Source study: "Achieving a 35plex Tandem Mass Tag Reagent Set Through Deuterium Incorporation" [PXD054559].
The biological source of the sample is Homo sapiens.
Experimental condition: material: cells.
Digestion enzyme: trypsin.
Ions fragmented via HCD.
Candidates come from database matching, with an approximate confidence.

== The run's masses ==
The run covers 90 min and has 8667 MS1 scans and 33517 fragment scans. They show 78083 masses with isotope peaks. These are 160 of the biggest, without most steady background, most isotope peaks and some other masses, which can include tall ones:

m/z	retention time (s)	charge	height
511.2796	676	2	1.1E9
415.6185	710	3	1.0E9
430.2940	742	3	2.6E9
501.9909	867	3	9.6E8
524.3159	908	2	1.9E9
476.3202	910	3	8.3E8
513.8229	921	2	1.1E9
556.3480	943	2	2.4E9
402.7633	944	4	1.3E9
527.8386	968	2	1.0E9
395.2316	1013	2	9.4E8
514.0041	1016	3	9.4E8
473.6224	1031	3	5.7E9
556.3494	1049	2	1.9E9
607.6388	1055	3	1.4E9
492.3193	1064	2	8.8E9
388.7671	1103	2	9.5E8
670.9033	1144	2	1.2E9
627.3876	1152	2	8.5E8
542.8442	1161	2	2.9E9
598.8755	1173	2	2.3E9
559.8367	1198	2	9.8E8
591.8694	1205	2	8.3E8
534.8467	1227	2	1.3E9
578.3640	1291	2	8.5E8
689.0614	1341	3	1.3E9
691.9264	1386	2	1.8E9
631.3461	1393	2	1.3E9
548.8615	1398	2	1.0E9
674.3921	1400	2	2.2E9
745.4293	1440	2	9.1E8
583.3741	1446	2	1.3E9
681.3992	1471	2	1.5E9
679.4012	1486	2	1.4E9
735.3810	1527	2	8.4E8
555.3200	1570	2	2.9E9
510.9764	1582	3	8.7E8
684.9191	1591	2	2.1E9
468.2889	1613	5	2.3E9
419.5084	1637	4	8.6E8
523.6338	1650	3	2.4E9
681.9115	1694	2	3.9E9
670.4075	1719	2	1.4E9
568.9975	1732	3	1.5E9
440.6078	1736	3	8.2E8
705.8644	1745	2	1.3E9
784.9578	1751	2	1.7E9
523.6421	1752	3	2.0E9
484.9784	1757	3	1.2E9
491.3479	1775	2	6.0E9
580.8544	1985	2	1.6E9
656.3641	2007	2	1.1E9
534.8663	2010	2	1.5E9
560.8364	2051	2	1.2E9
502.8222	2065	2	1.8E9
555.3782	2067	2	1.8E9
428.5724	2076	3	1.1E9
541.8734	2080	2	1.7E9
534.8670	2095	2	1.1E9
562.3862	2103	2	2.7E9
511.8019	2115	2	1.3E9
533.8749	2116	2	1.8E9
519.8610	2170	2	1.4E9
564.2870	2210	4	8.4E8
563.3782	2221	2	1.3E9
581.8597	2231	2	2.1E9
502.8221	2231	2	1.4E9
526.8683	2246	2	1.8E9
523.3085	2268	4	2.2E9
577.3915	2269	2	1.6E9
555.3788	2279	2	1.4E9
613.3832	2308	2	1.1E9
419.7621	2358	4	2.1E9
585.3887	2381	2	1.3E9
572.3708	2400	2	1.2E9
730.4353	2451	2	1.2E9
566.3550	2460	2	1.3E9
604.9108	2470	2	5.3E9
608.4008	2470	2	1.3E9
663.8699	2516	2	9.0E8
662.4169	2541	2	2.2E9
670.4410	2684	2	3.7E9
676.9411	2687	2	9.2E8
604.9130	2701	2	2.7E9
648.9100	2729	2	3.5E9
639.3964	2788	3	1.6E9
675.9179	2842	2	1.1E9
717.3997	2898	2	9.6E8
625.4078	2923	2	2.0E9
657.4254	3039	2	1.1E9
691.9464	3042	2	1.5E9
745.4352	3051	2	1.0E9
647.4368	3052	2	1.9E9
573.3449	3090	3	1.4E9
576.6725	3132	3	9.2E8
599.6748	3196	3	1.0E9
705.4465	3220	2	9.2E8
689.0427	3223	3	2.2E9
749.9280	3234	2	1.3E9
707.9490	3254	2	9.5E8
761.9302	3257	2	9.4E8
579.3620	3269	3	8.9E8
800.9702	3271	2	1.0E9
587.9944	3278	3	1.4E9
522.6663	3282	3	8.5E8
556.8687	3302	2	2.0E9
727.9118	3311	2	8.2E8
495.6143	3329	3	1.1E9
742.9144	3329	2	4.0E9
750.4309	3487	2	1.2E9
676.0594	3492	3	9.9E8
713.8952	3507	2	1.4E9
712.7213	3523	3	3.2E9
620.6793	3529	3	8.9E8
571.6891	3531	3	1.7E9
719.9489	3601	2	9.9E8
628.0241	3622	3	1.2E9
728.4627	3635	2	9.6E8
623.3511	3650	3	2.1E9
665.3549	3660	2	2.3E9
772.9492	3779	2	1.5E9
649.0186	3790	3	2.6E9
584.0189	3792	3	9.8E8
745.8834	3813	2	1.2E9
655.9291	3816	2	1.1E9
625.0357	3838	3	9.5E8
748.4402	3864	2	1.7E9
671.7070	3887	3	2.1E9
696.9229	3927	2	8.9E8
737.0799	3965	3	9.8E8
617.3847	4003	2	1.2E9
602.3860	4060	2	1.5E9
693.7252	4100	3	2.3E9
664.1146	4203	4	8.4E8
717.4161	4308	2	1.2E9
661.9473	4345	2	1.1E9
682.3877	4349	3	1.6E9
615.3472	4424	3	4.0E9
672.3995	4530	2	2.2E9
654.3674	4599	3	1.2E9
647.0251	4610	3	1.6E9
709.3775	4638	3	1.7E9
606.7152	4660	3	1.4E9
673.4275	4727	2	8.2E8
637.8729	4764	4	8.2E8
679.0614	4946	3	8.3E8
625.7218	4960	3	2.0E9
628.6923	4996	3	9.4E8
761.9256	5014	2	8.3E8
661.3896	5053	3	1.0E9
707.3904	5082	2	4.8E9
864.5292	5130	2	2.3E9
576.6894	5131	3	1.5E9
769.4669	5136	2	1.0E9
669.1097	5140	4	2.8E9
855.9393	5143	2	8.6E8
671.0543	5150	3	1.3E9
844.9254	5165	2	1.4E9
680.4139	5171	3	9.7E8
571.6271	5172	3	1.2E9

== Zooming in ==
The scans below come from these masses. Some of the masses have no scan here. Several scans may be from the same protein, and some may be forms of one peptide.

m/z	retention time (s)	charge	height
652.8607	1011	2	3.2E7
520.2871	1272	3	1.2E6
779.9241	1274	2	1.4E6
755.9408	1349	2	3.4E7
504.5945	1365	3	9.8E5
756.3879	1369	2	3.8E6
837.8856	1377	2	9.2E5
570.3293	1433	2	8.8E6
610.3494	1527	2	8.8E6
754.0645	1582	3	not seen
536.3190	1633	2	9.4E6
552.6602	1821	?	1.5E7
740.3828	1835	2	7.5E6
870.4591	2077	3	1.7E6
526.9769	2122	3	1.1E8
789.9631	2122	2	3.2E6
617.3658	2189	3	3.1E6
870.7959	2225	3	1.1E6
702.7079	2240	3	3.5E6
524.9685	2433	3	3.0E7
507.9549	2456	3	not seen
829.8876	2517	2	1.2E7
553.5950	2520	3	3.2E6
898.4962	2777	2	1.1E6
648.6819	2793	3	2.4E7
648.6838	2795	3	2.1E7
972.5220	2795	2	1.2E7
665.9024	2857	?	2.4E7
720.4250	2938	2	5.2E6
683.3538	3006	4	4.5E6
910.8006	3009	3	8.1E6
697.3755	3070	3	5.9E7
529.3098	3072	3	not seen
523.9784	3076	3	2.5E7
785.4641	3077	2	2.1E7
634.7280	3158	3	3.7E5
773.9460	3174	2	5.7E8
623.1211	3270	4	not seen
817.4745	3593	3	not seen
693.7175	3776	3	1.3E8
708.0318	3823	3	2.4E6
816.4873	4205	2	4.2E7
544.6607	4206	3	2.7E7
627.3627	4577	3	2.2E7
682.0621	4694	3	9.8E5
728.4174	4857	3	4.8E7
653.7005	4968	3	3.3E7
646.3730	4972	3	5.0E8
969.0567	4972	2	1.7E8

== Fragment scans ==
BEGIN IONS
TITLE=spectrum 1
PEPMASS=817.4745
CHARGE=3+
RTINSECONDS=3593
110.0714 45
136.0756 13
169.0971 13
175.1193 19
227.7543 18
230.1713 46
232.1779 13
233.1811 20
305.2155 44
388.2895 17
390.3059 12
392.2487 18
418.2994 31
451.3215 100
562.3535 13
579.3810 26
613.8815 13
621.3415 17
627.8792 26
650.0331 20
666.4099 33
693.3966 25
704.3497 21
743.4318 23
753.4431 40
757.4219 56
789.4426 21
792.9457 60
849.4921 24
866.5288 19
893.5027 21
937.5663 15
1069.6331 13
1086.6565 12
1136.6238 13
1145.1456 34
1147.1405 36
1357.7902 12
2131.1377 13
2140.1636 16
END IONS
Candidate peptides:
#1 [TMTpro]-ISLRPTNPAMQALSSQK[TMTpro] (confidence 0.99)
From: Serine/threonine-protein kinase SIK2 (SIK2, Q9H0K1)
Ion assignments: 451.32 y1, 792.95 b12²⁺, 757.42 b11²⁺, 305.22 tag ion, 753.44 y4, 666.41 y3, 418.30 b1, 579.38 y2, 627.88 b9²⁺, 693.40 b10²⁺, 849.49 b13²⁺, 866.53 y5, 937.57 y6, 169.10 internal-PA, 1069.63 b7-NH3, 562.35 y2-NH3, 390.31 a1, 1086.66 b7

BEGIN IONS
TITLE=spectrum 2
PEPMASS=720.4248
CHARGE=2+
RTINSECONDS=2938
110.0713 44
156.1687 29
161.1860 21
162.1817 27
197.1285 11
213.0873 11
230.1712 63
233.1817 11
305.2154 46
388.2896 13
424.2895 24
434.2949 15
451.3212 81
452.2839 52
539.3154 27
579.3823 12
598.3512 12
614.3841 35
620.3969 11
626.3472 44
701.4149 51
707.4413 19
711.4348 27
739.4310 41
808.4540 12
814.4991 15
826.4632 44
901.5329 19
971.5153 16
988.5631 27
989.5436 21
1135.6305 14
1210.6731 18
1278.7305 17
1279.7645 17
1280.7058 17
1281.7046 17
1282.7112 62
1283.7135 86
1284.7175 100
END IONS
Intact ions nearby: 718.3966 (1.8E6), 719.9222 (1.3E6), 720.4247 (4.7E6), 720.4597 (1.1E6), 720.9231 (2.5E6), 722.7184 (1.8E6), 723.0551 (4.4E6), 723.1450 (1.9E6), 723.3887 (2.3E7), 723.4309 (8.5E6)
Candidate peptides:
#1 [TMTpro]-FSSLSYK[TMTpro] (confidence 0.99)
From: Phosphoprotein associated with glycosphingolipid-enriched microdomains 1 (PAG1, Q9NWQ8)
Ion assignments: 451.32 y1, 452.28 b1, 701.41 y3, 305.22 tag ion, 626.35 b3, 826.46 b5, 739.43 b4, 614.38 y2, 988.56 y6, 711.43 a4, 539.32 b2, 424.29 a1, 901.53 y5, 971.52 b6-H2O, 434.29 y1-NH3, 814.50 y4, 598.35 a3, 808.45 b5-H2O

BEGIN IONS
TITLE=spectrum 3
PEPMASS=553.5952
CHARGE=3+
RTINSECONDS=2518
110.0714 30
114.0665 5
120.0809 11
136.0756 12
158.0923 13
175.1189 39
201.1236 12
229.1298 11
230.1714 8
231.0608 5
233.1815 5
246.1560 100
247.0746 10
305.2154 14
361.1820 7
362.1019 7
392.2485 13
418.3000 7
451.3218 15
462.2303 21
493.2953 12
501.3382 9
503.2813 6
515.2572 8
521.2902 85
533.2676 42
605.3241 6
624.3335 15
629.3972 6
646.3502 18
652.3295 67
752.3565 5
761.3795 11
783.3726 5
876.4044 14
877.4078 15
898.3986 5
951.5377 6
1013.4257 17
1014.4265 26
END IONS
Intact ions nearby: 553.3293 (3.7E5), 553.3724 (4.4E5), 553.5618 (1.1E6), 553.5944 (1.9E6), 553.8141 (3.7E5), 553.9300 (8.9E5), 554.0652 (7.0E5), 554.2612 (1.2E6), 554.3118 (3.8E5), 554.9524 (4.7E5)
Candidate peptides:
#1 [TMTpro]-SEMMDDLATDAR (confidence 0.99)
From: FAD-linked sulfhydryl oxidase ALR (GFER, P55789)
Ion assignments: 246.16 y2, 521.29 b2, 652.33 b3, 533.27 y5, 175.12 y1, 462.23 y4, 646.35 y6, 1013.43 b6, 624.33 a3, 877.41 y8+i, 305.22 tag ion, 876.40 y8, 392.25 b1, 158.09 y1-NH3, 493.30 a2, 229.13 y2-NH3, 761.38 y7, 247.07 internal-MD, 515.26 y5-H2O, 362.10 internal-MDD, 361.18 y3, 503.28 b2-H2O, 783.37 b4, 231.06 internal-DD, 898.40 b5

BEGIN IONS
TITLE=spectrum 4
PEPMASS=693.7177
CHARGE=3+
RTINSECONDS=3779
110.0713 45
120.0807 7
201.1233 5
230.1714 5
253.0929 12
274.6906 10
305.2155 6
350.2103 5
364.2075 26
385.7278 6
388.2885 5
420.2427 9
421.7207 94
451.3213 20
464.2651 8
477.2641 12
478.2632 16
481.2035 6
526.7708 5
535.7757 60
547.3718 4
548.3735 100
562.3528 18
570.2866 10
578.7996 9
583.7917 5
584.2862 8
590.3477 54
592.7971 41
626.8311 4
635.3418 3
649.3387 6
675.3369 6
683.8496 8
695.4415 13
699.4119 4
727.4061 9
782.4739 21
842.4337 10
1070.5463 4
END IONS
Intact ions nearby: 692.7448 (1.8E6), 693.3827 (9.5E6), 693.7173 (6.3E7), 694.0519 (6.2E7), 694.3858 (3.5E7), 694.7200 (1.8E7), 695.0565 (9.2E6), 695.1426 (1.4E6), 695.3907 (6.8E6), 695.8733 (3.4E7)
Candidate peptides:
#1 [TMTpro]-N[Deamidated]GIHDLDNISFPK[TMTpro] (confidence 0.99)
From: Proteasome subunit beta type-2 (PSMB2, P49721)
Ion assignments: 548.37 y2, 421.72 b5²⁺, 535.78 b7²⁺, 590.35 b3, 110.07 imm H, 592.80 b8²⁺, 364.21 b4²⁺, 782.47 y4, 451.32 y1, 562.35 a3, 478.26 b6²⁺, 695.44 y3, 477.26 b2, 253.09 internal-HD, 842.43 b5, 274.69 y2²⁺, 420.24 b1, 727.41 b4, 584.29 b8-NH3²⁺, 683.85 b10-H2O²⁺, 120.08 imm F, 649.34 b9²⁺, 481.20 internal-HDLD, 305.22 tag ion, 583.79 b8-H2O²⁺, 526.77 b7-H2O²⁺, 201.12 internal-IS, 1070.55 b7, 699.41 a4

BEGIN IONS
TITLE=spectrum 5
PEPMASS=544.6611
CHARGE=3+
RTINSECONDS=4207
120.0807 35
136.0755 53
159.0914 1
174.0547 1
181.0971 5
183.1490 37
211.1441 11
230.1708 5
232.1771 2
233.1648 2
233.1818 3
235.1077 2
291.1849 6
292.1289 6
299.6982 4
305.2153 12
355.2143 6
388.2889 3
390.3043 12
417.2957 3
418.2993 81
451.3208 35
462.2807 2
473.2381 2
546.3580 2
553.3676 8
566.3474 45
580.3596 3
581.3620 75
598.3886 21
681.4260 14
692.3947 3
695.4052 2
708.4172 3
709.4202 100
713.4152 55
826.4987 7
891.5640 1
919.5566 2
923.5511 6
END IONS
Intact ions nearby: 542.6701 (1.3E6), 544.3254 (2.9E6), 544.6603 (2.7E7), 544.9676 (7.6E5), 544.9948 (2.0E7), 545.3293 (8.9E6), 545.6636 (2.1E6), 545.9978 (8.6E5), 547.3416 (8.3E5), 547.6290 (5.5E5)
Candidate peptides:
#1 [TMTpro]-LYQPLFDK[TMTpro] (confidence 0.99)
From: Nucleosome assembly protein 1-like 4 (NAP1L4, Q99733) (or a close relative)
Ion assignments: 709.42 b3, 418.30 b1, 581.36 b2, 713.42 y3, 136.08 imm Y, 566.35 y2, 183.15 internal-PL-CO, 451.32 y1, 120.08 imm F, 681.43 a3, 390.30 a1, 305.22 tag ion, 211.14 internal-PL, 553.37 a2, 826.50 y4, 923.55 y5, 292.13 internal-YQ, 692.39 b3-NH3, 919.56 b5, 473.24 internal-PLFD, 695.41 y3-H2O, 462.28 y5²⁺, 891.56 a5

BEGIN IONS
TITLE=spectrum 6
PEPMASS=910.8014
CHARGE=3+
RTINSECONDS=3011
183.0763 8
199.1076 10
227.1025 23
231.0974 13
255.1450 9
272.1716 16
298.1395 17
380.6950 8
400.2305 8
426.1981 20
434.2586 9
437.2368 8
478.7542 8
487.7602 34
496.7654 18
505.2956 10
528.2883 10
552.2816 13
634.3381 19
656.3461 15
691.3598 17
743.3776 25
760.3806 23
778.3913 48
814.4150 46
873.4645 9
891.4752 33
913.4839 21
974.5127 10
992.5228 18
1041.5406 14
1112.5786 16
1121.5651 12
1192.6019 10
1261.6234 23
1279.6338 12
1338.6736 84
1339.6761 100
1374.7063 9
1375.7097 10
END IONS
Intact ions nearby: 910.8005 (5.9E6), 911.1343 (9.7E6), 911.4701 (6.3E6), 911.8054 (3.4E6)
Candidate peptides:
#1 [TMTpro]-EAEGSLTEASLPEAQVASGAGAGAPR (confidence 0.99)
From: EH domain-binding protein 1-like protein 1 (EHBP1L1, Q8N3D4)
Ion assignments: 1339.68 y15+i, 1338.67 y15, 778.39 b5, 814.42 y10, 891.48 b6, 743.38 y9, 760.38 b5-H2O, 227.10 internal-PE, 1261.62 b10-H2O, 913.48 y11, 426.20 internal-PEAQ, 634.34 b3, 992.52 b7, 298.14 internal-PEA, 691.36 b4, 1112.58 y13, 272.17 y2, 656.35 y8, 1041.54 y12, 231.10 internal-TE, 1279.63 b10, 1121.57 b8, 199.11 internal-PE-CO, 1192.60 b9, 974.51 b7-H2O, 1375.71 b11-H2O+i, 528.29 y6, 505.30 b2, 873.46 b6-H2O, 255.15 y2-NH3, 1374.71 b11-H2O, 434.26 b1, 400.23 y4

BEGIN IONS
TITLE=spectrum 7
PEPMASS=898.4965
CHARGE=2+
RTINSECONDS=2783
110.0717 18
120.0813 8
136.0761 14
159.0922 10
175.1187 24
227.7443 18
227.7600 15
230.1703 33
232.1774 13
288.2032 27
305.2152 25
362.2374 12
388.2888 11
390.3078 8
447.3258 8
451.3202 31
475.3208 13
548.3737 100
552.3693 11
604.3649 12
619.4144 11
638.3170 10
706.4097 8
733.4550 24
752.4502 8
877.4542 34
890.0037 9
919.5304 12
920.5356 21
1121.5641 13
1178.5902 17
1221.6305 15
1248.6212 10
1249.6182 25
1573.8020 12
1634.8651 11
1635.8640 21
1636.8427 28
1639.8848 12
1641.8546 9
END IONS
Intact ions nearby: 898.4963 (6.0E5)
Candidate peptides:
#1 [TMTpro]-GLETGDWGGAPK[TMTpro] (confidence 0.99)
From: Uncharacterized protein ZSWIM9 (ZSWIM9, Q86XI8)
Ion assignments: 548.37 y2, 877.45 b6, 451.32 y1, 305.22 tag ion, 733.46 y5, 475.32 b2, 919.53 y6, 362.24 b1, 604.36 b3, 619.41 y3, 159.09 imm W, 1248.62 b10, 447.33 a2

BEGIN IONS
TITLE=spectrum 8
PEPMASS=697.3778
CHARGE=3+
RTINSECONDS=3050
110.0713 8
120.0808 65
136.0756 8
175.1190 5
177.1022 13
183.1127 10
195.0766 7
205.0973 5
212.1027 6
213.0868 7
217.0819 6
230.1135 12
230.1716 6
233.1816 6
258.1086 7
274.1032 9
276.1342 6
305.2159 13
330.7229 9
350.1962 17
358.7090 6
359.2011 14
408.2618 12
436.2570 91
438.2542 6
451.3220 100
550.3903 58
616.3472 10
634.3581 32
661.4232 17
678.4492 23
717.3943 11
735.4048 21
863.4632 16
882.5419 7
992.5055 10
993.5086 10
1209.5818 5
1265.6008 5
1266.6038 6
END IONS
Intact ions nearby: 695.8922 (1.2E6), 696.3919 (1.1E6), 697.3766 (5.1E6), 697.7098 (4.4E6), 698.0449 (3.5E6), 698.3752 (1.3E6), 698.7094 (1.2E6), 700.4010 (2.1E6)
Candidate peptides:
#1 [TMTpro]-MPTTQETDGFQVK[TMTpro] (confidence 0.99)
From: SWI/SNF-related matrix-associated actin-dependent regulator of chromatin subfamily D member 2 (SMARCD2, Q92925)
Ion assignments: 451.32 y1, 436.26 b1, 120.08 imm F, 550.39 y2, 634.36 b3, 678.45 y3, 735.40 b4, 661.42 y3-NH3, 863.46 b5, 305.22 tag ion, 177.10 internal-GF-CO, 408.26 a1, 230.11 internal-TQ, 717.39 b4-H2O, 993.51 b6+i, 616.35 b3-H2O, 992.51 b6, 274.10 internal-TDG, 258.11 internal-QE, 882.54 y5, 276.13 internal-FQ, 217.08 internal-TD, 1266.60 b9+i, 212.10 internal-TQ-H2O, 1265.60 b9, 205.10 internal-GF

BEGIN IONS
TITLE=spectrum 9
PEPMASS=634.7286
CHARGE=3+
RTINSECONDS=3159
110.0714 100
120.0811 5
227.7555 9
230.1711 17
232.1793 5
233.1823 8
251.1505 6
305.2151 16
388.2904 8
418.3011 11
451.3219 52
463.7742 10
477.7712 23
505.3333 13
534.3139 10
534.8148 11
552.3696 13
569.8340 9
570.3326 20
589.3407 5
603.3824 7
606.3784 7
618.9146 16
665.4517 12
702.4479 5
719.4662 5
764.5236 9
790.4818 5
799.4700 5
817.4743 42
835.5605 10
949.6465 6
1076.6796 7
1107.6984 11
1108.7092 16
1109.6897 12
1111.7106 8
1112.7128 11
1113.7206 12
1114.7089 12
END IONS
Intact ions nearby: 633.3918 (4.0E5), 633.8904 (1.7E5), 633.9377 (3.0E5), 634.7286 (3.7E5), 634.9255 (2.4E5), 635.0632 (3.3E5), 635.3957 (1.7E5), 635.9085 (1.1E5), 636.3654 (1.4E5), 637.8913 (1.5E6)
Candidate peptides:
#1 [TMTpro]-LSPSQHLAVLTK[TMTpro] (confidence 0.99)
From: Cyclin-I (CCNI, Q14094)
Ion assignments: 110.07 imm H, 451.32 y1, 817.47 b5, 477.77 b6²⁺, 305.22 tag ion, 552.37 y2, 505.33 b2, 665.45 y3, 534.81 b7²⁺+i, 418.30 b1, 835.56 y5, 534.31 b7²⁺, 764.52 y4, 569.83 b8²⁺, 251.15 internal-HL, 799.47 b5-H2O

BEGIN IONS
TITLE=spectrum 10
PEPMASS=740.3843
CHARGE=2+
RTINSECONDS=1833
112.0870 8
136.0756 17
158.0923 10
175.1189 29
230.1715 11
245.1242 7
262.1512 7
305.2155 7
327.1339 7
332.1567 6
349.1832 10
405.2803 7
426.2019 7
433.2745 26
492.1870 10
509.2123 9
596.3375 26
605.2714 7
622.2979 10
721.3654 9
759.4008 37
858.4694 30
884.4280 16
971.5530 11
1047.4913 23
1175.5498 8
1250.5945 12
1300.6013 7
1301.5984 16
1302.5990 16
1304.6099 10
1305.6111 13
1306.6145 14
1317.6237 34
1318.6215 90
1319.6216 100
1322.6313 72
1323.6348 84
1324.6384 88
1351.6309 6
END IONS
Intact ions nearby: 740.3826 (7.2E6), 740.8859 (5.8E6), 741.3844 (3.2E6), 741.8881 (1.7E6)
Candidate peptides:
#1 [TMTpro]-QYYVLC[Carbamidomethyl]SSR (confidence 0.99)
From: ATP-dependent RNA helicase DDX19A (DDX19A, Q9NUU7) (or a close relative)
Ion assignments: 759.40 b3, 858.47 b4, 175.12 y1, 596.34 b2, 433.27 b1, 1047.49 y8, 136.08 imm Y, 884.43 y7, 971.55 b5, 622.30 y5, 158.09 y1-NH3, 492.19 y4-NH3, 349.18 y3, 509.21 y4, 721.37 y6, 112.09 imm R-NH3, 305.22 tag ion, 426.20 internal-YYV, 605.27 y5-NH3, 262.15 y2, 245.12 y2-NH3, 405.28 a1, 332.16 y3-NH3

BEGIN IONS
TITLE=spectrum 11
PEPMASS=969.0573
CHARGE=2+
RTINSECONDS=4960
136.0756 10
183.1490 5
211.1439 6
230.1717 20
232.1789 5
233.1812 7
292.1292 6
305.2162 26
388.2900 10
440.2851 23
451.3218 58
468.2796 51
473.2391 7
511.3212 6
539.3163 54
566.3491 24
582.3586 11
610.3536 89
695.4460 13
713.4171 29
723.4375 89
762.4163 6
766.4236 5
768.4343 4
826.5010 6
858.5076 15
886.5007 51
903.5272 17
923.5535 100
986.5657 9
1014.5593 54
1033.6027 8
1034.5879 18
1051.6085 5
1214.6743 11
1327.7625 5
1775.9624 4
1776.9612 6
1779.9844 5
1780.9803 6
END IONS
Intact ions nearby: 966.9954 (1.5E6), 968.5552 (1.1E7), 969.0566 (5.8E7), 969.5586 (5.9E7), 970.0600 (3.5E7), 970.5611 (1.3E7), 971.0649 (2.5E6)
Against scan 5, the neutral mass is about 305.14 Da heavier. Shared peaks include that scan's y1, y2, y3, y4 and y5. Shifted by that mass: scan 5's b1 to 723.44 (b4 here), b2 to 886.50 (b5 here), b3 to 1014.56 (b6 here).
Candidate peptides:
#1 [TMTpro]-YAALYQPLFDK[TMTpro] (confidence 0.99)
From: Nucleosome assembly protein 1-like 4 (NAP1L4, Q99733)
Ion assignments: 923.55 y5, 610.35 b3, 723.44 b4, 451.32 y1, 539.32 b2, 1014.56 b6, 886.50 b5, 468.28 b1, 713.42 y3, 305.22 tag ion, 566.35 y2, 440.29 a1, 1034.59 y6-NH3, 858.51 a5, 695.45 a4, 582.36 a3, 1214.67 y7, 136.08 imm Y, 986.57 a6, 1033.60 y6-H2O, 473.24 internal-PLFD, 826.50 y4, 292.13 internal-YQ, 511.32 a2, 211.14 internal-PL, 1327.76 y8, 1051.61 y6, 183.15 internal-PL-CO

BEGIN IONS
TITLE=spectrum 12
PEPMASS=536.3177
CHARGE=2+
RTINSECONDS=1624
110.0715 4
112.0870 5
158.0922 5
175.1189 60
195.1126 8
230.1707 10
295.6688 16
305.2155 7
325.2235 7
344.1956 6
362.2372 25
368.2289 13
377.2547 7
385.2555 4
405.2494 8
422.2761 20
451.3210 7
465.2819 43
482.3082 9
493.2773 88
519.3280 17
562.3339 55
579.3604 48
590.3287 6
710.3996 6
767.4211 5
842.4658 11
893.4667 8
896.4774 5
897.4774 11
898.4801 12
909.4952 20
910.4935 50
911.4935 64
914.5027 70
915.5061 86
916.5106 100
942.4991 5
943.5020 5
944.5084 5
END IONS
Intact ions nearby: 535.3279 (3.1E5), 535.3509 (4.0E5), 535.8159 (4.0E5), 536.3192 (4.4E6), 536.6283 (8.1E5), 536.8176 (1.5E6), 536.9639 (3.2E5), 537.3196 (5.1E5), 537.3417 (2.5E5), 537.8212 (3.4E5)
Candidate peptides:
#1 [TMTpro]-GMPPPLR (confidence 0.99)
From: RNA-binding protein EWS (EWSR1, Q01844)
Ion assignments: 493.28 b2, 175.12 y1, 562.33 a3, 579.36 y5, 465.28 a2, 362.24 b1, 368.23 y3-NH3, 482.31 y4, 405.25 internal-PPPL, 305.22 tag ion, 590.33 b3, 710.40 y6, 158.09 y1-NH3, 112.09 imm R-NH3, 385.26 y3

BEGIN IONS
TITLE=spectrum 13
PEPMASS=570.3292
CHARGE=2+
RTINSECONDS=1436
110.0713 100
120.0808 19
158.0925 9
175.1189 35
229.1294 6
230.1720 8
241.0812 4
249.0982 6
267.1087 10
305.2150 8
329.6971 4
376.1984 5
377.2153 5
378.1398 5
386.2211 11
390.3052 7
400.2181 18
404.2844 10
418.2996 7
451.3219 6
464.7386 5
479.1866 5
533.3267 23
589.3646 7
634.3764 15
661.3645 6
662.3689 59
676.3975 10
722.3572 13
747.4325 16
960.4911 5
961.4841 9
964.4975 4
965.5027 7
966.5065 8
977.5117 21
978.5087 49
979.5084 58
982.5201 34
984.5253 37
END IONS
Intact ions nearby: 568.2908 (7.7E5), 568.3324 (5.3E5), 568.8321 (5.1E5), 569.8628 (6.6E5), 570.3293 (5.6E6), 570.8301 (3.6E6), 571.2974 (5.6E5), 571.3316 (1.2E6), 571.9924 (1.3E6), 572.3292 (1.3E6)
Candidate peptides:
#1 [TMTpro]-IGNSAFAR (confidence 0.99)
From: Vam6/Vps39-like protein (VPS39, Q96JC1)
Ion assignments: 175.12 y1, 120.08 imm F, 747.43 b5, 722.36 y7, 676.40 b4, 158.09 y1-NH3, 305.22 tag ion, 589.36 b3, 418.30 b1, 390.31 a1, 229.13 y2-NH3, 376.20 y3-NH3

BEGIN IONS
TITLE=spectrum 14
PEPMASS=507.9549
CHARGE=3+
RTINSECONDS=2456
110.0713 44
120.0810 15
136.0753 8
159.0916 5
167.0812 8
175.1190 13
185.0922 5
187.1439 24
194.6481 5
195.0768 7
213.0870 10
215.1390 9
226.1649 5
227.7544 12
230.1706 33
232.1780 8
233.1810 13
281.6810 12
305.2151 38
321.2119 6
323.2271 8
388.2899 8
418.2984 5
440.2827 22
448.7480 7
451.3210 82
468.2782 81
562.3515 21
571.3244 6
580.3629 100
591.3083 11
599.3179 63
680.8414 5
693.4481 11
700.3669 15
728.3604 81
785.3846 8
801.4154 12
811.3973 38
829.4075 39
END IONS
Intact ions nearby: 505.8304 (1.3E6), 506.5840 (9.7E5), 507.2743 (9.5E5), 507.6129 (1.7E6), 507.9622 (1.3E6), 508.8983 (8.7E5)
Candidate peptides:
#1 [TMTpro]-YMETIEK[TMTpro] (confidence 0.99)
From: Protein phosphatase 1 regulatory subunit 21 (PPP1R21, Q6ZMI0)
Ion assignments: 580.36 y2, 451.32 y1, 468.28 b1, 728.36 b3, 599.32 b2, 829.41 b4, 305.22 tag ion, 811.40 b4-H2O, 187.14 internal-TI-CO, 440.28 a1, 562.35 y2-H2O, 700.37 a3, 801.42 a4, 281.68 y2-H2O²⁺, 693.45 y3, 215.14 internal-TI, 136.08 imm Y, 571.32 a2, 226.16 y1²⁺

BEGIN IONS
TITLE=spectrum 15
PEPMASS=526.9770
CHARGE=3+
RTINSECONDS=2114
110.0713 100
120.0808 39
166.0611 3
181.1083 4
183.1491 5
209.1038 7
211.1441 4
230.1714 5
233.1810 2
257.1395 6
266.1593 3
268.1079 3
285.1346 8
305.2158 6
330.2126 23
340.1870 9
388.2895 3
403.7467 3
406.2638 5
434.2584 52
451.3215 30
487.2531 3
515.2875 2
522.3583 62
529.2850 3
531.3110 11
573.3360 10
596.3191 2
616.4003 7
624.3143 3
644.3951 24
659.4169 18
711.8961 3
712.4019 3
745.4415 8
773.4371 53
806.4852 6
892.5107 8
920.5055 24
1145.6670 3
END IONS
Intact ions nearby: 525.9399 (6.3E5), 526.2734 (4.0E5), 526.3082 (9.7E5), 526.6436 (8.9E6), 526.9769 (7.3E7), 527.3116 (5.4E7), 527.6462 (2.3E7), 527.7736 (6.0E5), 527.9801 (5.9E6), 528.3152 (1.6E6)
Candidate peptides:
#1 [TMTpro]-EPLEFHAK[TMTpro] (confidence 0.99)
From: CCAAT/enhancer-binding protein zeta (CEBPZ, Q03701)
Ion assignments: 110.07 imm H, 522.36 y2, 773.44 b4, 434.26 b1, 120.08 imm F, 451.32 y1, 920.51 b5, 644.40 b3, 330.21 y3²⁺, 659.42 y3, 531.31 b2, 573.34 y7²⁺, 340.19 internal-PLE, 892.51 a5, 285.13 internal-FH, 745.44 a4, 616.40 a3, 209.10 internal-HA, 305.22 tag ion, 806.49 y4, 257.14 internal-FH-CO, 183.15 internal-PL-CO, 406.26 a1, 211.14 internal-PL, 181.11 internal-HA-CO, 403.75 y4²⁺, 1145.67 y7, 487.25 internal-PLEF, 529.29 b6²⁺, 624.31 internal-PLEFH

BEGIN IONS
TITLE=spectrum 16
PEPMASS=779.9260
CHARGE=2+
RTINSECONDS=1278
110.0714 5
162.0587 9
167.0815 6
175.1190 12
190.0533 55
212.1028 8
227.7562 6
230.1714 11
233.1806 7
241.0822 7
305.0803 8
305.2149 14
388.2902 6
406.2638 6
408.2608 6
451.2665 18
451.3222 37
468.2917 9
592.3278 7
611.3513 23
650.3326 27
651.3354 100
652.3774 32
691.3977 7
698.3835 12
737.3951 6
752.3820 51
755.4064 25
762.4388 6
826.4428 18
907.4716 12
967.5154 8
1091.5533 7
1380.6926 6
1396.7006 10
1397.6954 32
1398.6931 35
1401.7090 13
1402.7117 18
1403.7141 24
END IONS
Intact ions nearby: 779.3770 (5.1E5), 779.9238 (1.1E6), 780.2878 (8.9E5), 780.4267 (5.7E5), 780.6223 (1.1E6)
Candidate peptides:
#1 [TMTpro]-GTEVSEPSPPVR (confidence 0.90)
From: RNA polymerase II subunit A C-terminal domain phosphatase (CTDP1, Q9Y5B0)
Ion assignments: 652.38 y6, 451.27 y4-NH3, 305.21 tag ion, 175.12 y1, 907.47 b6, 468.29 y4, 967.52 y9, 592.33 b3, 1091.55 b8, 691.40 b4

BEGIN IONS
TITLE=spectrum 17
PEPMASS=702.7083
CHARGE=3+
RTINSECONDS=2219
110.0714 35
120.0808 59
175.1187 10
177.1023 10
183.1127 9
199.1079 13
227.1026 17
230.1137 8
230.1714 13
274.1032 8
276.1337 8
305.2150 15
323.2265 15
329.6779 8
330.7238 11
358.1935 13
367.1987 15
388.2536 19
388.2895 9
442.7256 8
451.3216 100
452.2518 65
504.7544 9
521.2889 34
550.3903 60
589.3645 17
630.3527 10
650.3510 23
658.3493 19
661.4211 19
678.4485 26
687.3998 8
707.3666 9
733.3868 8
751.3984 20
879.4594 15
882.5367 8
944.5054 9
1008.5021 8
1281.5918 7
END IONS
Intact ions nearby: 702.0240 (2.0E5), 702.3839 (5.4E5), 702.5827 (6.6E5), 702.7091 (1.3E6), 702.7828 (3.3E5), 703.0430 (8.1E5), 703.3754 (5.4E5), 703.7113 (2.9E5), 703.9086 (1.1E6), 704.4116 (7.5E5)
Against scan 8, this peptide measures about 15.99 Da heavier. The peaks in common include that scan's y1, y2, y3 and y5. Moved by the same mass: that scan's b1 to 452.25, b3 to 650.35, b4 to 751.40, b5 to 879.46, b6 to 1008.50.
Candidate peptides:
#1 [TMTpro]-M[Oxidation]PTTQETDGFQVK[TMTpro] (confidence 0.99)
From: SWI/SNF-related matrix-associated actin-dependent regulator of chromatin subfamily D member 2 (SMARCD2, Q92925)
Ion assignments: 451.32 y1, 452.25 b1, 550.39 y2, 120.08 imm F, 678.45 y3, 650.35 b3, 751.40 b4, 661.42 y3-NH3, 879.46 b5, 305.22 tag ion, 199.11 internal-PT, 944.51 b6-CH4SO, 882.54 y5, 230.11 internal-TQ, 276.13 internal-FQ, 687.40 b4-CH4SO, 733.39 b4-H2O, 274.10 internal-TDG, 1008.50 b6, 1281.59 b9

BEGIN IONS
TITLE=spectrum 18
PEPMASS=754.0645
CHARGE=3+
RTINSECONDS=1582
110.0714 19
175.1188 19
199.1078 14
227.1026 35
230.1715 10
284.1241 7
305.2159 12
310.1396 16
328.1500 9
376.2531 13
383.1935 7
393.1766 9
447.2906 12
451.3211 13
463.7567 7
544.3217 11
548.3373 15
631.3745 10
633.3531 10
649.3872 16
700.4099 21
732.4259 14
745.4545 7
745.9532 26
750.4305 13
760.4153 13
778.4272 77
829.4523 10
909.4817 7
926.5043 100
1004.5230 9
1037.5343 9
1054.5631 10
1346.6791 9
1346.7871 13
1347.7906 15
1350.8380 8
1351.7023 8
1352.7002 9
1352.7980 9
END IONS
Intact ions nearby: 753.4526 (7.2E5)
Candidate peptides:
#1 [TMTpro]-AATTEPETTQPEGVVVNGR (confidence 0.99)
From: Beta-adducin (ADD2, P35612)
Ion assignments: 926.50 y9, 778.43 b5, 227.10 internal-EP, 700.41 y7, 175.12 y1, 310.14 internal-TEP-H2O, 649.39 b4, 548.34 b3, 199.11 internal-EP-CO, 376.25 b1, 750.43 a5, 760.42 b5-H2O, 305.22 tag ion, 447.29 b2, 544.32 y5, 631.37 b4-H2O, 1054.56 y10, 829.45 y8, 1004.52 b7, 328.15 internal-TEP, 1037.53 y10-NH3, 383.19 internal-PEGV, 463.76 y9²⁺, 909.48 y9-NH3, 284.12 internal-PEG

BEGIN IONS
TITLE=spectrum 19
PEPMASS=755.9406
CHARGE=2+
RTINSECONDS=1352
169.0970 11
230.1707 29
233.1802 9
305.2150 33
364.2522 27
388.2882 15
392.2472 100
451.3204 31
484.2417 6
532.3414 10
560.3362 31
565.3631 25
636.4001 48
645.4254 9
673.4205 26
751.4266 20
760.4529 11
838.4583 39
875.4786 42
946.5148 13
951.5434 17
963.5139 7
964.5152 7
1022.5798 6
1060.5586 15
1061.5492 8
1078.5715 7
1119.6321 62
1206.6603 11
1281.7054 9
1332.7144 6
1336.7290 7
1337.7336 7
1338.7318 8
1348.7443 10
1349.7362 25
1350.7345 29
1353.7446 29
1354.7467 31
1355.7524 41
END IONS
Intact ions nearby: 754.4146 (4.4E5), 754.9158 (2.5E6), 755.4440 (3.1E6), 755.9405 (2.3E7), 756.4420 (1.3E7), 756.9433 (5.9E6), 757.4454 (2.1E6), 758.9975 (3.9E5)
Candidate peptides:
#1 [TMTpro]-SPALSDANK[TMTpro] (confidence 0.99)
From: DNA mismatch repair protein Msh6 (MSH6, P52701)
Ion assignments: 392.25 b1, 1119.63 y8, 636.40 y3, 875.48 b6, 838.46 y5, 305.22 tag ion, 560.34 b3, 451.32 y1, 364.25 a1, 673.42 b4, 565.36 y2, 751.43 y4, 951.54 y6, 1060.56 b8, 946.51 b7, 760.45 b5, 169.10 internal-PA, 532.34 a3, 645.43 a4, 484.24 internal-PALSD, 1022.58 y7

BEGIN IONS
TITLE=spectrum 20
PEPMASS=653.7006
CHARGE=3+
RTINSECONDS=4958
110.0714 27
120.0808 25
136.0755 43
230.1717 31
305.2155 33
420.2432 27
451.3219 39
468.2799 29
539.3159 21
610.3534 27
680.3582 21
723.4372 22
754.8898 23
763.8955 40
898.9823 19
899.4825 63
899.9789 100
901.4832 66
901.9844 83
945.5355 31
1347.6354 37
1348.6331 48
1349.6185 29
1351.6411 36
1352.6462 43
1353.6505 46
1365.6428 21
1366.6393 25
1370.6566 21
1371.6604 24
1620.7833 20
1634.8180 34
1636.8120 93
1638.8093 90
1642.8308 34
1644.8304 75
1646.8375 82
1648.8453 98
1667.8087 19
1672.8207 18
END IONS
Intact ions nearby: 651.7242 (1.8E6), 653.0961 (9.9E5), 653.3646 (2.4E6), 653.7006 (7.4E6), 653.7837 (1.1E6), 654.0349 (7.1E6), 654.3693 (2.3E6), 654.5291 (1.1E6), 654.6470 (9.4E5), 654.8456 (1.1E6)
Candidate peptides:
#1 [TMTpro]-YAALYQPLFDK[TMTpro] with a sodium ion in place of a proton (+21.982 Da) (unlocalised) (confidence 0.40)
#2 another sequence or form (confidence 0.60)
From: Nucleosome assembly protein 1-like 4 (NAP1L4, Q99733), if the peptide is right
Ion assignments: 136.08 imm Y, 451.32 y1, 305.22 tag ion, 945.54 y5, 468.28 b1, 610.35 b3, 120.08 imm F, 723.44 b4, 539.32 b2

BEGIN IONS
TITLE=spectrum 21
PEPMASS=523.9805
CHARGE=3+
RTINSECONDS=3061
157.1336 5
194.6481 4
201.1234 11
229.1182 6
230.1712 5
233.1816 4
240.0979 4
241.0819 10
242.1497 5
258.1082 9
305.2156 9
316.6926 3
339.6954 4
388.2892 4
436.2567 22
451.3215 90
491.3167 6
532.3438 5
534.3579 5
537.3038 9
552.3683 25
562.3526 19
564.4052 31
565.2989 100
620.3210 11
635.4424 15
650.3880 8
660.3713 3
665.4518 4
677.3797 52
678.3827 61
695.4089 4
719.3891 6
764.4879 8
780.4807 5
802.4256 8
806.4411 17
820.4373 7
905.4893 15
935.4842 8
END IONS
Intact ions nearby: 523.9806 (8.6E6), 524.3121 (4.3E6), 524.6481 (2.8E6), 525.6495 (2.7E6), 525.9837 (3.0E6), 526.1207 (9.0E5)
Candidate peptides:
#1 [TMTpro]-MEIQEAIK[TMTpro] (confidence 0.99)
From: SWI/SNF-related matrix-associated actin-dependent regulator of chromatin subfamily D member 2 (SMARCD2, Q92925)
Ion assignments: 565.30 b2, 451.32 y1, 678.38 b3, 564.41 y2, 436.26 b1, 806.44 b4, 635.44 y3, 305.22 tag ion, 537.30 a2, 258.11 internal-QE, 650.39 a3, 764.49 y4, 935.48 b5, 242.15 internal-IQ, 240.10 internal-QE-H2O, 660.37 b3-H2O

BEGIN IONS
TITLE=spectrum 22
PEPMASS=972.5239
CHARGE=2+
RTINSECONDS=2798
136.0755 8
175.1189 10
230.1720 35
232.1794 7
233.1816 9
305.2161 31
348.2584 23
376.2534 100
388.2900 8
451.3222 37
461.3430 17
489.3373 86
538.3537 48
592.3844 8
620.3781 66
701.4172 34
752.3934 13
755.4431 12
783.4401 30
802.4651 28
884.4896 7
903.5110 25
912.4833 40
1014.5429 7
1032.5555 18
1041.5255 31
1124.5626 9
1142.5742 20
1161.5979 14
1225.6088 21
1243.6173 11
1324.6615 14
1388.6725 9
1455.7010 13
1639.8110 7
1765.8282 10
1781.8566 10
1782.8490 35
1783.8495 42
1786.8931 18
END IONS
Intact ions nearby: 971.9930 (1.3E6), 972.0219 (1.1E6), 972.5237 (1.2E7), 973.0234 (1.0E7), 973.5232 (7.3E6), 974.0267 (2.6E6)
Candidate peptides:
#1 [TMTpro]-AIMYEETTYSK[TMTpro] (confidence 0.99)
From: DNA mismatch repair protein Msh6 (MSH6, P52701)
Ion assignments: 376.25 b1, 489.34 b2, 620.38 b3, 538.35 y2, 912.48 b5, 451.32 y1, 701.42 y3, 1041.53 b6, 305.22 tag ion, 783.44 b4, 802.47 y4, 903.51 y5, 348.26 a1, 1225.61 b8-H2O, 1142.57 b7, 1032.56 y6, 461.34 a2, 1161.60 y7, 1324.66 y8, 1455.70 y9, 755.44 a4, 1243.62 b8, 1124.56 b7-H2O, 1388.67 b9-H2O, 592.38 a3, 136.08 imm Y, 1014.54 y6-H2O, 884.49 a5

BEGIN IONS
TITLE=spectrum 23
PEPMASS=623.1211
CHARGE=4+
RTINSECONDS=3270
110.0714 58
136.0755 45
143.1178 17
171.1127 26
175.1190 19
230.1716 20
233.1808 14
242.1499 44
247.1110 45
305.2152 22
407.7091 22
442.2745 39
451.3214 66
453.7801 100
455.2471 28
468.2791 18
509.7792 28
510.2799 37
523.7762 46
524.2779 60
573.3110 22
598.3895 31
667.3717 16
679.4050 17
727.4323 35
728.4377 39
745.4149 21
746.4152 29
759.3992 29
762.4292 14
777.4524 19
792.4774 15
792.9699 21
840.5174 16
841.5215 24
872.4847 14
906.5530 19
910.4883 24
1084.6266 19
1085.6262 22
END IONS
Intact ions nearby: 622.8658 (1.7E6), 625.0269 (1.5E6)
Candidate peptides:
#1 [TMTpro]-AAEK[TMTpro]LYLADPMK[TMTpro]AR (confidence 0.40)
#2 [TMTpro]-PSEERK[TMTpro]TINDIFK[TMTpro] (confidence 0.15)
#3 another sequence or form (confidence 0.45)
The evidence is split between these peptides.
From: Signal recognition particle 9 kDa protein (SRP9, P49458), if the peptide is right
Ion assignments for the first candidate: 453.78 y5²⁺, 136.08 imm Y, 305.22 tag ion, 175.12 y1, 906.55 y5, 792.48 b9²⁺

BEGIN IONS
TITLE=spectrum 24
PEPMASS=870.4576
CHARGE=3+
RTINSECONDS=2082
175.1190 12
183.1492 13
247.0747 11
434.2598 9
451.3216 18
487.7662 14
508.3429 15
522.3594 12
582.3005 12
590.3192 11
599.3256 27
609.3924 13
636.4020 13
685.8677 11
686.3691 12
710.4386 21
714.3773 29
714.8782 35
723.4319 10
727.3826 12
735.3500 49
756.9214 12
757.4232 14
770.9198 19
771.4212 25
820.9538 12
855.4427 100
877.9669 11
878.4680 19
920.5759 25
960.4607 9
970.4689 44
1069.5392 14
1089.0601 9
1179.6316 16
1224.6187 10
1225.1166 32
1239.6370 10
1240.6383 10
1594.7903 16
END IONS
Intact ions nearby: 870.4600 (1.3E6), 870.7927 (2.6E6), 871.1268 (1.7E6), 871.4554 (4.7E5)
Candidate peptides:
#1 [TMTpro]-ESRPAEVPAEGLVN[Deamidated]GAGAPGGGGVR (confidence 0.90)
From: EH domain-binding protein 1-like protein 1 (EHBP1L1, Q8N3D4)
Ion assignments: 855.44 y11, 970.47 y12, 714.88 b11²⁺+i, 714.38 b11²⁺, 599.33 y7, 771.42 b12²⁺+i, 770.92 b12²⁺, 878.47 b14²⁺+i, 1069.54 y13, 487.77 b6²⁺, 757.42 b4-NH3, 175.12 y1, 686.37 b10²⁺+i, 727.38 y9, 582.30 y7-NH3, 685.87 b10²⁺, 877.97 b14²⁺, 1240.64 y15+i, 1239.64 y15, 434.26 b1

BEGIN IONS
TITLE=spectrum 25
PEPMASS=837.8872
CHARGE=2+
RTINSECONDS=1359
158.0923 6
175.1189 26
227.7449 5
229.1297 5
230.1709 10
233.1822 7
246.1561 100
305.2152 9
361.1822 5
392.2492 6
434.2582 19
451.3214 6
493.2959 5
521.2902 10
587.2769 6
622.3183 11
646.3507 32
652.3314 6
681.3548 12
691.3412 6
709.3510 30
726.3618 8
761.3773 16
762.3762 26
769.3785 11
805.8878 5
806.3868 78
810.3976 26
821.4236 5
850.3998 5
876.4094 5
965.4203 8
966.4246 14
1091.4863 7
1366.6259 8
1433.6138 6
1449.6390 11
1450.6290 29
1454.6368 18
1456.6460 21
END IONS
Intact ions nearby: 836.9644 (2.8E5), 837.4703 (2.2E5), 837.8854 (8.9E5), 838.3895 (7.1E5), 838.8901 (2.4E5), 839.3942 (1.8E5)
Compared with scan 3, the neutral mass is about 16.00 Da heavier. The peaks in common include scan 3's b2, b3, y1, y2, y3, y6, y7 and y8.
Candidate peptides:
#1 [TMTpro]-SEMM[Oxidation]DDLATDAR (confidence 0.95)
From: FAD-linked sulfhydryl oxidase ALR (GFER, P55789)
Ion assignments: 246.16 y2, 646.35 y6, 175.12 y1, 761.38 y7, 521.29 b2, 305.22 tag ion, 965.42 b6-CH4SO, 158.09 y1-NH3, 652.33 b3, 392.25 b1, 361.18 y3, 493.30 a2, 229.13 y2-NH3, 805.89 p-CH4SO²⁺, 876.41 y8

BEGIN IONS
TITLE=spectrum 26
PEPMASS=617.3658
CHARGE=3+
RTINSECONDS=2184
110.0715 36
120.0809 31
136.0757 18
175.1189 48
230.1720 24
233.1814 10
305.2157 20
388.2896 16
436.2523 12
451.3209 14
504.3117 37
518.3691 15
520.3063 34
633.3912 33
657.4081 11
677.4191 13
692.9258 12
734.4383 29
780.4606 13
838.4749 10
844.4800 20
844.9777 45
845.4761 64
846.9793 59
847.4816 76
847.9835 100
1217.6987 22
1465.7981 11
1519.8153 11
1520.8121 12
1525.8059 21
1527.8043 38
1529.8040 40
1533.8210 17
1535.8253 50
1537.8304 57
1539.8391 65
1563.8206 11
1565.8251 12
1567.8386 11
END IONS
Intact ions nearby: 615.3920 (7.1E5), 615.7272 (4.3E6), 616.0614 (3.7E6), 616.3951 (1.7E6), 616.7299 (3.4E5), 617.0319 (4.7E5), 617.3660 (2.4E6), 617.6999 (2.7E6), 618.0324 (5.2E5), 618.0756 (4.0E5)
Candidate peptides:
#1 [TMTpro]-SGAIFTK[TMTpro]AYQR (confidence 0.99)
From: DNA mismatch repair protein Msh6 (MSH6, P52701)
Ion assignments: 175.12 y1, 520.31 b3, 633.39 b4, 120.08 imm F, 1217.70 y7, 305.22 tag ion, 136.08 imm Y, 780.46 b5, 692.93 b8²⁺, 657.41 b7²⁺

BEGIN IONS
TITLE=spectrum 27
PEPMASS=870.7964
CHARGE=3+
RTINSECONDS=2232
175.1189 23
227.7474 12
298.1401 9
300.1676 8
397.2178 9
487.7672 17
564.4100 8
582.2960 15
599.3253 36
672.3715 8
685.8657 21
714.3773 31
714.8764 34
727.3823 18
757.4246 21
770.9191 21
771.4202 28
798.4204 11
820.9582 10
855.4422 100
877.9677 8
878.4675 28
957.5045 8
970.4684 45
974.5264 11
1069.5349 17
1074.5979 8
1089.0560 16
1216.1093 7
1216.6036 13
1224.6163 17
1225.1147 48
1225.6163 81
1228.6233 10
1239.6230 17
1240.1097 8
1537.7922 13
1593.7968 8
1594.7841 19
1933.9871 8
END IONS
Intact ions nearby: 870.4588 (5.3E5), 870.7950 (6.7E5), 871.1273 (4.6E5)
Candidate peptides:
#1 [TMTpro]-ESRPAEVPAEGLVN[Deamidated]GAGAPGGGGVR at M+1 (confidence 0.90)
From: EH domain-binding protein 1-like protein 1 (EHBP1L1, Q8N3D4)
Ion assignments: 855.44 y11, 970.47 y12, 599.33 y7, 714.88 b11²⁺+i, 714.38 b11²⁺, 878.47 b14²⁺+i, 771.42 b12²⁺+i, 175.12 y1, 770.92 b12²⁺, 685.87 b10²⁺, 757.42 b4-NH3, 727.38 y9, 1069.53 y13, 487.77 b6²⁺, 582.30 y7-NH3, 974.53 b6, 798.42 y10, 298.14 internal-PAE, 877.97 b14²⁺, 957.50 b6-NH3, 300.17 y7²⁺

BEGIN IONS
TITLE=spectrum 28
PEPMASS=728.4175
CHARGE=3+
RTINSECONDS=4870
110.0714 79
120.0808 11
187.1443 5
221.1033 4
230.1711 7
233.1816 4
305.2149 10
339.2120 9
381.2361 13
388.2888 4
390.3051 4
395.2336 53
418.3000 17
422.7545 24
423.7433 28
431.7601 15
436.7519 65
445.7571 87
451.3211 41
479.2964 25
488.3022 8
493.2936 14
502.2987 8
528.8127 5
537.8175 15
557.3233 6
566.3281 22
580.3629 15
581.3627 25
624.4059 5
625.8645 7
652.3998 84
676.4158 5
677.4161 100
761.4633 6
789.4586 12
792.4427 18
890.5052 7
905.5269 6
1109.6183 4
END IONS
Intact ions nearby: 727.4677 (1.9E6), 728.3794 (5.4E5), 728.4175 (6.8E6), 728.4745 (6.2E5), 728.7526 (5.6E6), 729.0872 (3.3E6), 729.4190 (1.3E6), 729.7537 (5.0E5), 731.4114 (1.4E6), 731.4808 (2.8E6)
Candidate peptides:
#1 [TMTpro]-LYAHTIAGFLDPEK[TMTpro] (confidence 0.99)
From: RNA polymerase II subunit A C-terminal domain phosphatase (CTDP1, Q9Y5B0)
Ion assignments: 677.42 y3, 445.76 b5²⁺, 652.40 b3, 110.07 imm H, 436.75 b5-H2O²⁺, 395.23 b4²⁺, 451.32 y1, 581.36 b2, 566.33 b8²⁺, 792.44 y4, 418.30 b1, 580.36 y2, 537.82 b7²⁺, 493.29 b6-H2O²⁺, 789.46 b4, 120.08 imm F, 305.21 tag ion, 339.21 y3²⁺, 502.30 b6²⁺, 890.51 b5, 557.32 b8-H2O²⁺, 905.53 y5, 761.46 a4, 528.81 b7-H2O²⁺, 624.41 a3, 1109.62 y7, 390.31 a1

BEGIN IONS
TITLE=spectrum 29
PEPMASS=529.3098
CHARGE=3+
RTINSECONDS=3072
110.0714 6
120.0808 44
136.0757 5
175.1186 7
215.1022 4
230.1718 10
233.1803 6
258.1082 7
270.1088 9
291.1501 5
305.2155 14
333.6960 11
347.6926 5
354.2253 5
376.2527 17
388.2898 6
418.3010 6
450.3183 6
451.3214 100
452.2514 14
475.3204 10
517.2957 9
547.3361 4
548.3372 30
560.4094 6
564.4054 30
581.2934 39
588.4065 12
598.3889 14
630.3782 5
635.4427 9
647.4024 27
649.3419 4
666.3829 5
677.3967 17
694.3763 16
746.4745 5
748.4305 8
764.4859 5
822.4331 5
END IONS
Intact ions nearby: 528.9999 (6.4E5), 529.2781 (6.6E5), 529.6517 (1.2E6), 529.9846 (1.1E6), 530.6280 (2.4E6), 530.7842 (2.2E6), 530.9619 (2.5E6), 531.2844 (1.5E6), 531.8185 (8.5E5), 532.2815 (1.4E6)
Compared with scan 21, this peptide measures about 15.99 Da heavier. Shared peaks include scan 21's y1, y2, y3 and y4. Moved by the same mass: scan 21's b1 to 452.25, b2 to 581.29, b3 to 694.38, b4 to 822.43.
Candidate peptides:
#1 [TMTpro]-M[Oxidation]EIQEAIK[TMTpro] (confidence 0.99)
From: SWI/SNF-related matrix-associated actin-dependent regulator of chromatin subfamily D member 2 (SMARCD2, Q92925)
Ion assignments: 451.32 y1, 581.29 b2, 564.41 y2, 694.38 b3, 452.25 b1, 305.22 tag ion, 517.30 b2-CH4SO, 635.44 y3, 258.11 internal-QE, 630.38 b3-CH4SO, 822.43 b4, 746.47 y4-H2O, 764.49 y4, 666.38 a3

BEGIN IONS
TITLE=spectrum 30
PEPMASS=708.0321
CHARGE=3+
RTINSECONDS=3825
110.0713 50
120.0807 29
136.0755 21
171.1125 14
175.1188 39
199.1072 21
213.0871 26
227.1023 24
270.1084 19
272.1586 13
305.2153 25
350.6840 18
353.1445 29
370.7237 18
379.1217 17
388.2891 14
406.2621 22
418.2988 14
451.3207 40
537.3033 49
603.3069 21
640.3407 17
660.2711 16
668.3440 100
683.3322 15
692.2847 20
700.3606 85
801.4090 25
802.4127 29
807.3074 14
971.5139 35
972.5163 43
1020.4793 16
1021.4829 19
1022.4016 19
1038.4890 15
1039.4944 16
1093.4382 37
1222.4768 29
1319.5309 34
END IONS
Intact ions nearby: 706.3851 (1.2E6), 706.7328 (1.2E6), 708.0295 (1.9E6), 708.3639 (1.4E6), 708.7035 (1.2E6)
Candidate peptides: no confident match

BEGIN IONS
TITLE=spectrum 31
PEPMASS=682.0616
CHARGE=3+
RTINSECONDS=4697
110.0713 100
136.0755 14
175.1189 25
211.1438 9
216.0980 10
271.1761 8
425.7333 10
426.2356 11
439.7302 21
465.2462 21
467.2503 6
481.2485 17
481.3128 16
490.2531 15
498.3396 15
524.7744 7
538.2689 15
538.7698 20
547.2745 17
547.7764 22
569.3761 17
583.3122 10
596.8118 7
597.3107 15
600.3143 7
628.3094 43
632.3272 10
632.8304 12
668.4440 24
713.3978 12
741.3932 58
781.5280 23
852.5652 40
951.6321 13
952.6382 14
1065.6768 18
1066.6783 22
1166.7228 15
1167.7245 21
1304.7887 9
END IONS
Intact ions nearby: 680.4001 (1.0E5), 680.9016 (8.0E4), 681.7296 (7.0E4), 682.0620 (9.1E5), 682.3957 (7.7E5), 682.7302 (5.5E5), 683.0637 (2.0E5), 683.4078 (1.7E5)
Candidate peptides:
#1 [TMTpro]-C[Carbamidomethyl]YLHTNVALVAPLLR (confidence 0.99)
From: Vam6/Vps39-like protein (VPS39, Q96JC1)
Ion assignments: 110.07 imm H, 741.39 b3, 628.31 b2, 852.57 y8, 175.12 y1, 668.44 y6, 781.53 y7, 1066.68 y10+i, 547.78 b6²⁺+i, 1167.72 y11+i, 465.25 b1, 439.73 b4²⁺, 538.77 b6-H2O²⁺+i, 1065.68 y10, 547.27 b6²⁺, 569.38 y5, 481.25 b5-H2O²⁺, 481.31 y4-NH3, 538.27 b6-H2O²⁺, 1166.72 y11, 498.34 y4, 490.25 b5²⁺, 952.64 y9+i, 136.08 imm Y, 951.63 y9, 632.83 b8²⁺+i, 713.40 a3, 216.10 internal-TN, 632.33 b8²⁺, 211.14 internal-PL, 271.18 y2-NH3, 600.31 a2, 596.81 b7²⁺

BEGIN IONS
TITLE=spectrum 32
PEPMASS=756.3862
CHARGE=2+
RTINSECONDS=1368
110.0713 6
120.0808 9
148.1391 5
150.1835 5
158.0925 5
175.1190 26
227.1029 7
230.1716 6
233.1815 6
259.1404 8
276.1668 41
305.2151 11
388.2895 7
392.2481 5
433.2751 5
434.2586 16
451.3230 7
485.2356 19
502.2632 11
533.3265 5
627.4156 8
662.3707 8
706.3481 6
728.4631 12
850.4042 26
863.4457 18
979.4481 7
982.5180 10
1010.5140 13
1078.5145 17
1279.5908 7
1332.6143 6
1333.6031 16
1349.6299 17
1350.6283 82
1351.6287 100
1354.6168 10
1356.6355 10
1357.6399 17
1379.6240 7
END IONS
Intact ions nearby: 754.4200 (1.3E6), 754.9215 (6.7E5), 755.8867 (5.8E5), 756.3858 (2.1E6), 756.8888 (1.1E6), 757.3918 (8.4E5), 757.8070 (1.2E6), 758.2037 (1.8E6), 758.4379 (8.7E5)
Candidate peptides:
#1 [TMTpro]-EVEGSGFPETR (confidence 0.99)
From: EH domain-binding protein 1-like protein 1 (EHBP1L1, Q8N3D4)
Ion assignments: 276.17 y2, 850.40 y8, 175.12 y1, 485.24 y4-NH3, 863.45 b6, 1078.51 y10, 434.26 b1, 1010.51 b7, 502.26 y4, 305.22 tag ion, 982.52 a7, 120.08 imm F, 259.14 y2-NH3, 662.37 b3, 979.45 y9, 706.35 y6, 158.09 y1-NH3, 533.33 b2

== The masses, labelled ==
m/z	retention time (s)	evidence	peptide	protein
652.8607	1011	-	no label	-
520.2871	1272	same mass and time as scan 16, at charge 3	[TMTpro]-GTEVSEPSPPVR	CTDP1
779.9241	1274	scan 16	[TMTpro]-GTEVSEPSPPVR	CTDP1
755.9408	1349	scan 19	[TMTpro]-SPALSDANK[TMTpro]	MSH6
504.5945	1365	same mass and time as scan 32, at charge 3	[TMTpro]-EVEGSGFPETR	EHBP1L1
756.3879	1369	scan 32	[TMTpro]-EVEGSGFPETR	EHBP1L1
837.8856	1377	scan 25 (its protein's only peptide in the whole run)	[TMTpro]-SEMM[Oxidation]DDLATDAR	GFER (rests on one peptide)
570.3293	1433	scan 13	[TMTpro]-IGNSAFAR	VPS39
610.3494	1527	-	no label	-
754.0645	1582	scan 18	[TMTpro]-AATTEPETTQPEGVVVNGR	ADD2
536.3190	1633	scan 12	[TMTpro]-GMPPPLR	EWSR1
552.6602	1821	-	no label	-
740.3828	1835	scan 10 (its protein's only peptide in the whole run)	[TMTpro]-QYYVLC[Carbamidomethyl]SSR	DDX19A (or a close relative) (rests on one peptide)
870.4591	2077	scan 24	[TMTpro]-ESRPAEVPAEGLVN[Deamidated]GAGAPGGGGVR	EHBP1L1
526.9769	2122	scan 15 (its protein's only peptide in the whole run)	[TMTpro]-EPLEFHAK[TMTpro]	CEBPZ (rests on one peptide)
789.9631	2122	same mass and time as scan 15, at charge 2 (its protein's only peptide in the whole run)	[TMTpro]-EPLEFHAK[TMTpro]	CEBPZ (rests on one peptide)
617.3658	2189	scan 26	[TMTpro]-SGAIFTK[TMTpro]AYQR	MSH6
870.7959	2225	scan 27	[TMTpro]-ESRPAEVPAEGLVN[Deamidated]GAGAPGGGGVR at M+1	EHBP1L1
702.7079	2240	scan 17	[TMTpro]-M[Oxidation]PTTQETDGFQVK[TMTpro]	SMARCD2
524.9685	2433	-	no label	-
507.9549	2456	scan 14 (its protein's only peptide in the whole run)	[TMTpro]-YMETIEK[TMTpro]	PPP1R21 (rests on one peptide)
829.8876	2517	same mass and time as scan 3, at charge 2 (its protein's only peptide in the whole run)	[TMTpro]-SEMMDDLATDAR	GFER (rests on one peptide)
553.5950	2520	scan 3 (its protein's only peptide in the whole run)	[TMTpro]-SEMMDDLATDAR	GFER (rests on one peptide)
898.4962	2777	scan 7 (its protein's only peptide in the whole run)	[TMTpro]-GLETGDWGGAPK[TMTpro]	ZSWIM9 (rests on one peptide)
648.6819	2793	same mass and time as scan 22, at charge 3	[TMTpro]-AIMYEETTYSK[TMTpro]	MSH6
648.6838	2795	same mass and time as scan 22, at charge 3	[TMTpro]-AIMYEETTYSK[TMTpro]	MSH6
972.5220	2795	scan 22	[TMTpro]-AIMYEETTYSK[TMTpro]	MSH6
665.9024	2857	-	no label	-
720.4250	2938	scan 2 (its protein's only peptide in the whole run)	[TMTpro]-FSSLSYK[TMTpro]	PAG1 (rests on one peptide)
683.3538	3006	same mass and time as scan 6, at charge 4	[TMTpro]-EAEGSLTEASLPEAQVASGAGAGAPR	EHBP1L1
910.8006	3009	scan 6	[TMTpro]-EAEGSLTEASLPEAQVASGAGAGAPR	EHBP1L1
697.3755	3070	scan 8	[TMTpro]-MPTTQETDGFQVK[TMTpro]	SMARCD2
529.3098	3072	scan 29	[TMTpro]-M[Oxidation]EIQEAIK[TMTpro]	SMARCD2
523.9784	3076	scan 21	[TMTpro]-MEIQEAIK[TMTpro]	SMARCD2
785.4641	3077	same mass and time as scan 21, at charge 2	[TMTpro]-MEIQEAIK[TMTpro]	SMARCD2
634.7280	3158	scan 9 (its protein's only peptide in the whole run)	[TMTpro]-LSPSQHLAVLTK[TMTpro]	CCNI (rests on one peptide)
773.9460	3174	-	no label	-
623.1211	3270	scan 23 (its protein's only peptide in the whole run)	[TMTpro]-AAEK[TMTpro]LYLADPMK[TMTpro]AR (only a guess)	SRP9, if the peptide is right (rests on one peptide)
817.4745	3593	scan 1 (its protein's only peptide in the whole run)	[TMTpro]-ISLRPTNPAMQALSSQK[TMTpro]	SIK2 (rests on one peptide)
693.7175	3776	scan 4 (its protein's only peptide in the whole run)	[TMTpro]-N[Deamidated]GIHDLDNISFPK[TMTpro]	PSMB2 (rests on one peptide)
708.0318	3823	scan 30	no label	-
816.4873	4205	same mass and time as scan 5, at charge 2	[TMTpro]-LYQPLFDK[TMTpro]	NAP1L4 (or a close relative)
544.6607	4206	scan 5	[TMTpro]-LYQPLFDK[TMTpro]	NAP1L4 (or a close relative)
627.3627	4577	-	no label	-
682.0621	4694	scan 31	[TMTpro]-C[Carbamidomethyl]YLHTNVALVAPLLR	VPS39
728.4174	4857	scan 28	[TMTpro]-LYAHTIAGFLDPEK[TMTpro]	CTDP1
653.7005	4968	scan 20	[TMTpro]-YAALYQPLFDK[TMTpro], carrying a sodium ion in place of a proton (+21.982 Da) at an undetermined site (only a guess)	NAP1L4, if the peptide is right
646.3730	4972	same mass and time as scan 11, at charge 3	[TMTpro]-YAALYQPLFDK[TMTpro]	NAP1L4
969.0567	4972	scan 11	[TMTpro]-YAALYQPLFDK[TMTpro]	NAP1L4

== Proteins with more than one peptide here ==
- Scans 5 and 11: 2 peptides of Nucleosome assembly protein 1-like 4 (NAP1L4, Q99733). These scans cover residues 95-105 of its 375 residues. 1 of the peptides could also come from a close relative. Scan 20 may belong here too.
- Scans 6, 24, 27 and 32: 3 peptides of EH domain-binding protein 1-like protein 1 (EHBP1L1, Q8N3D4). These scans cover residues 588-598, 989-1014 and 1228-1252 of its 1523 residues.
- Scans 8, 17, 21 and 29: 2 peptides of SWI/SNF-related matrix-associated actin-dependent regulator of chromatin subfamily D member 2 (SMARCD2, Q92925). These scans cover residues 178-185 and 277-289 of its 531 residues.
- Scans 13 and 31: 2 peptides of Vam6/Vps39-like protein (VPS39, Q96JC1). These scans cover residues 467-481 and 859-866 of its 886 residues.
- Scans 16 and 28: 2 peptides of RNA polymerase II subunit A C-terminal domain phosphatase (CTDP1, Q9Y5B0). These scans cover residues 251-264 and 349-360 of its 961 residues.
- Scans 19, 22 and 26: 3 peptides of DNA mismatch repair protein Msh6 (MSH6, P52701). These scans cover residues 14-22, 722-732 and 842-852 of its 1360 residues.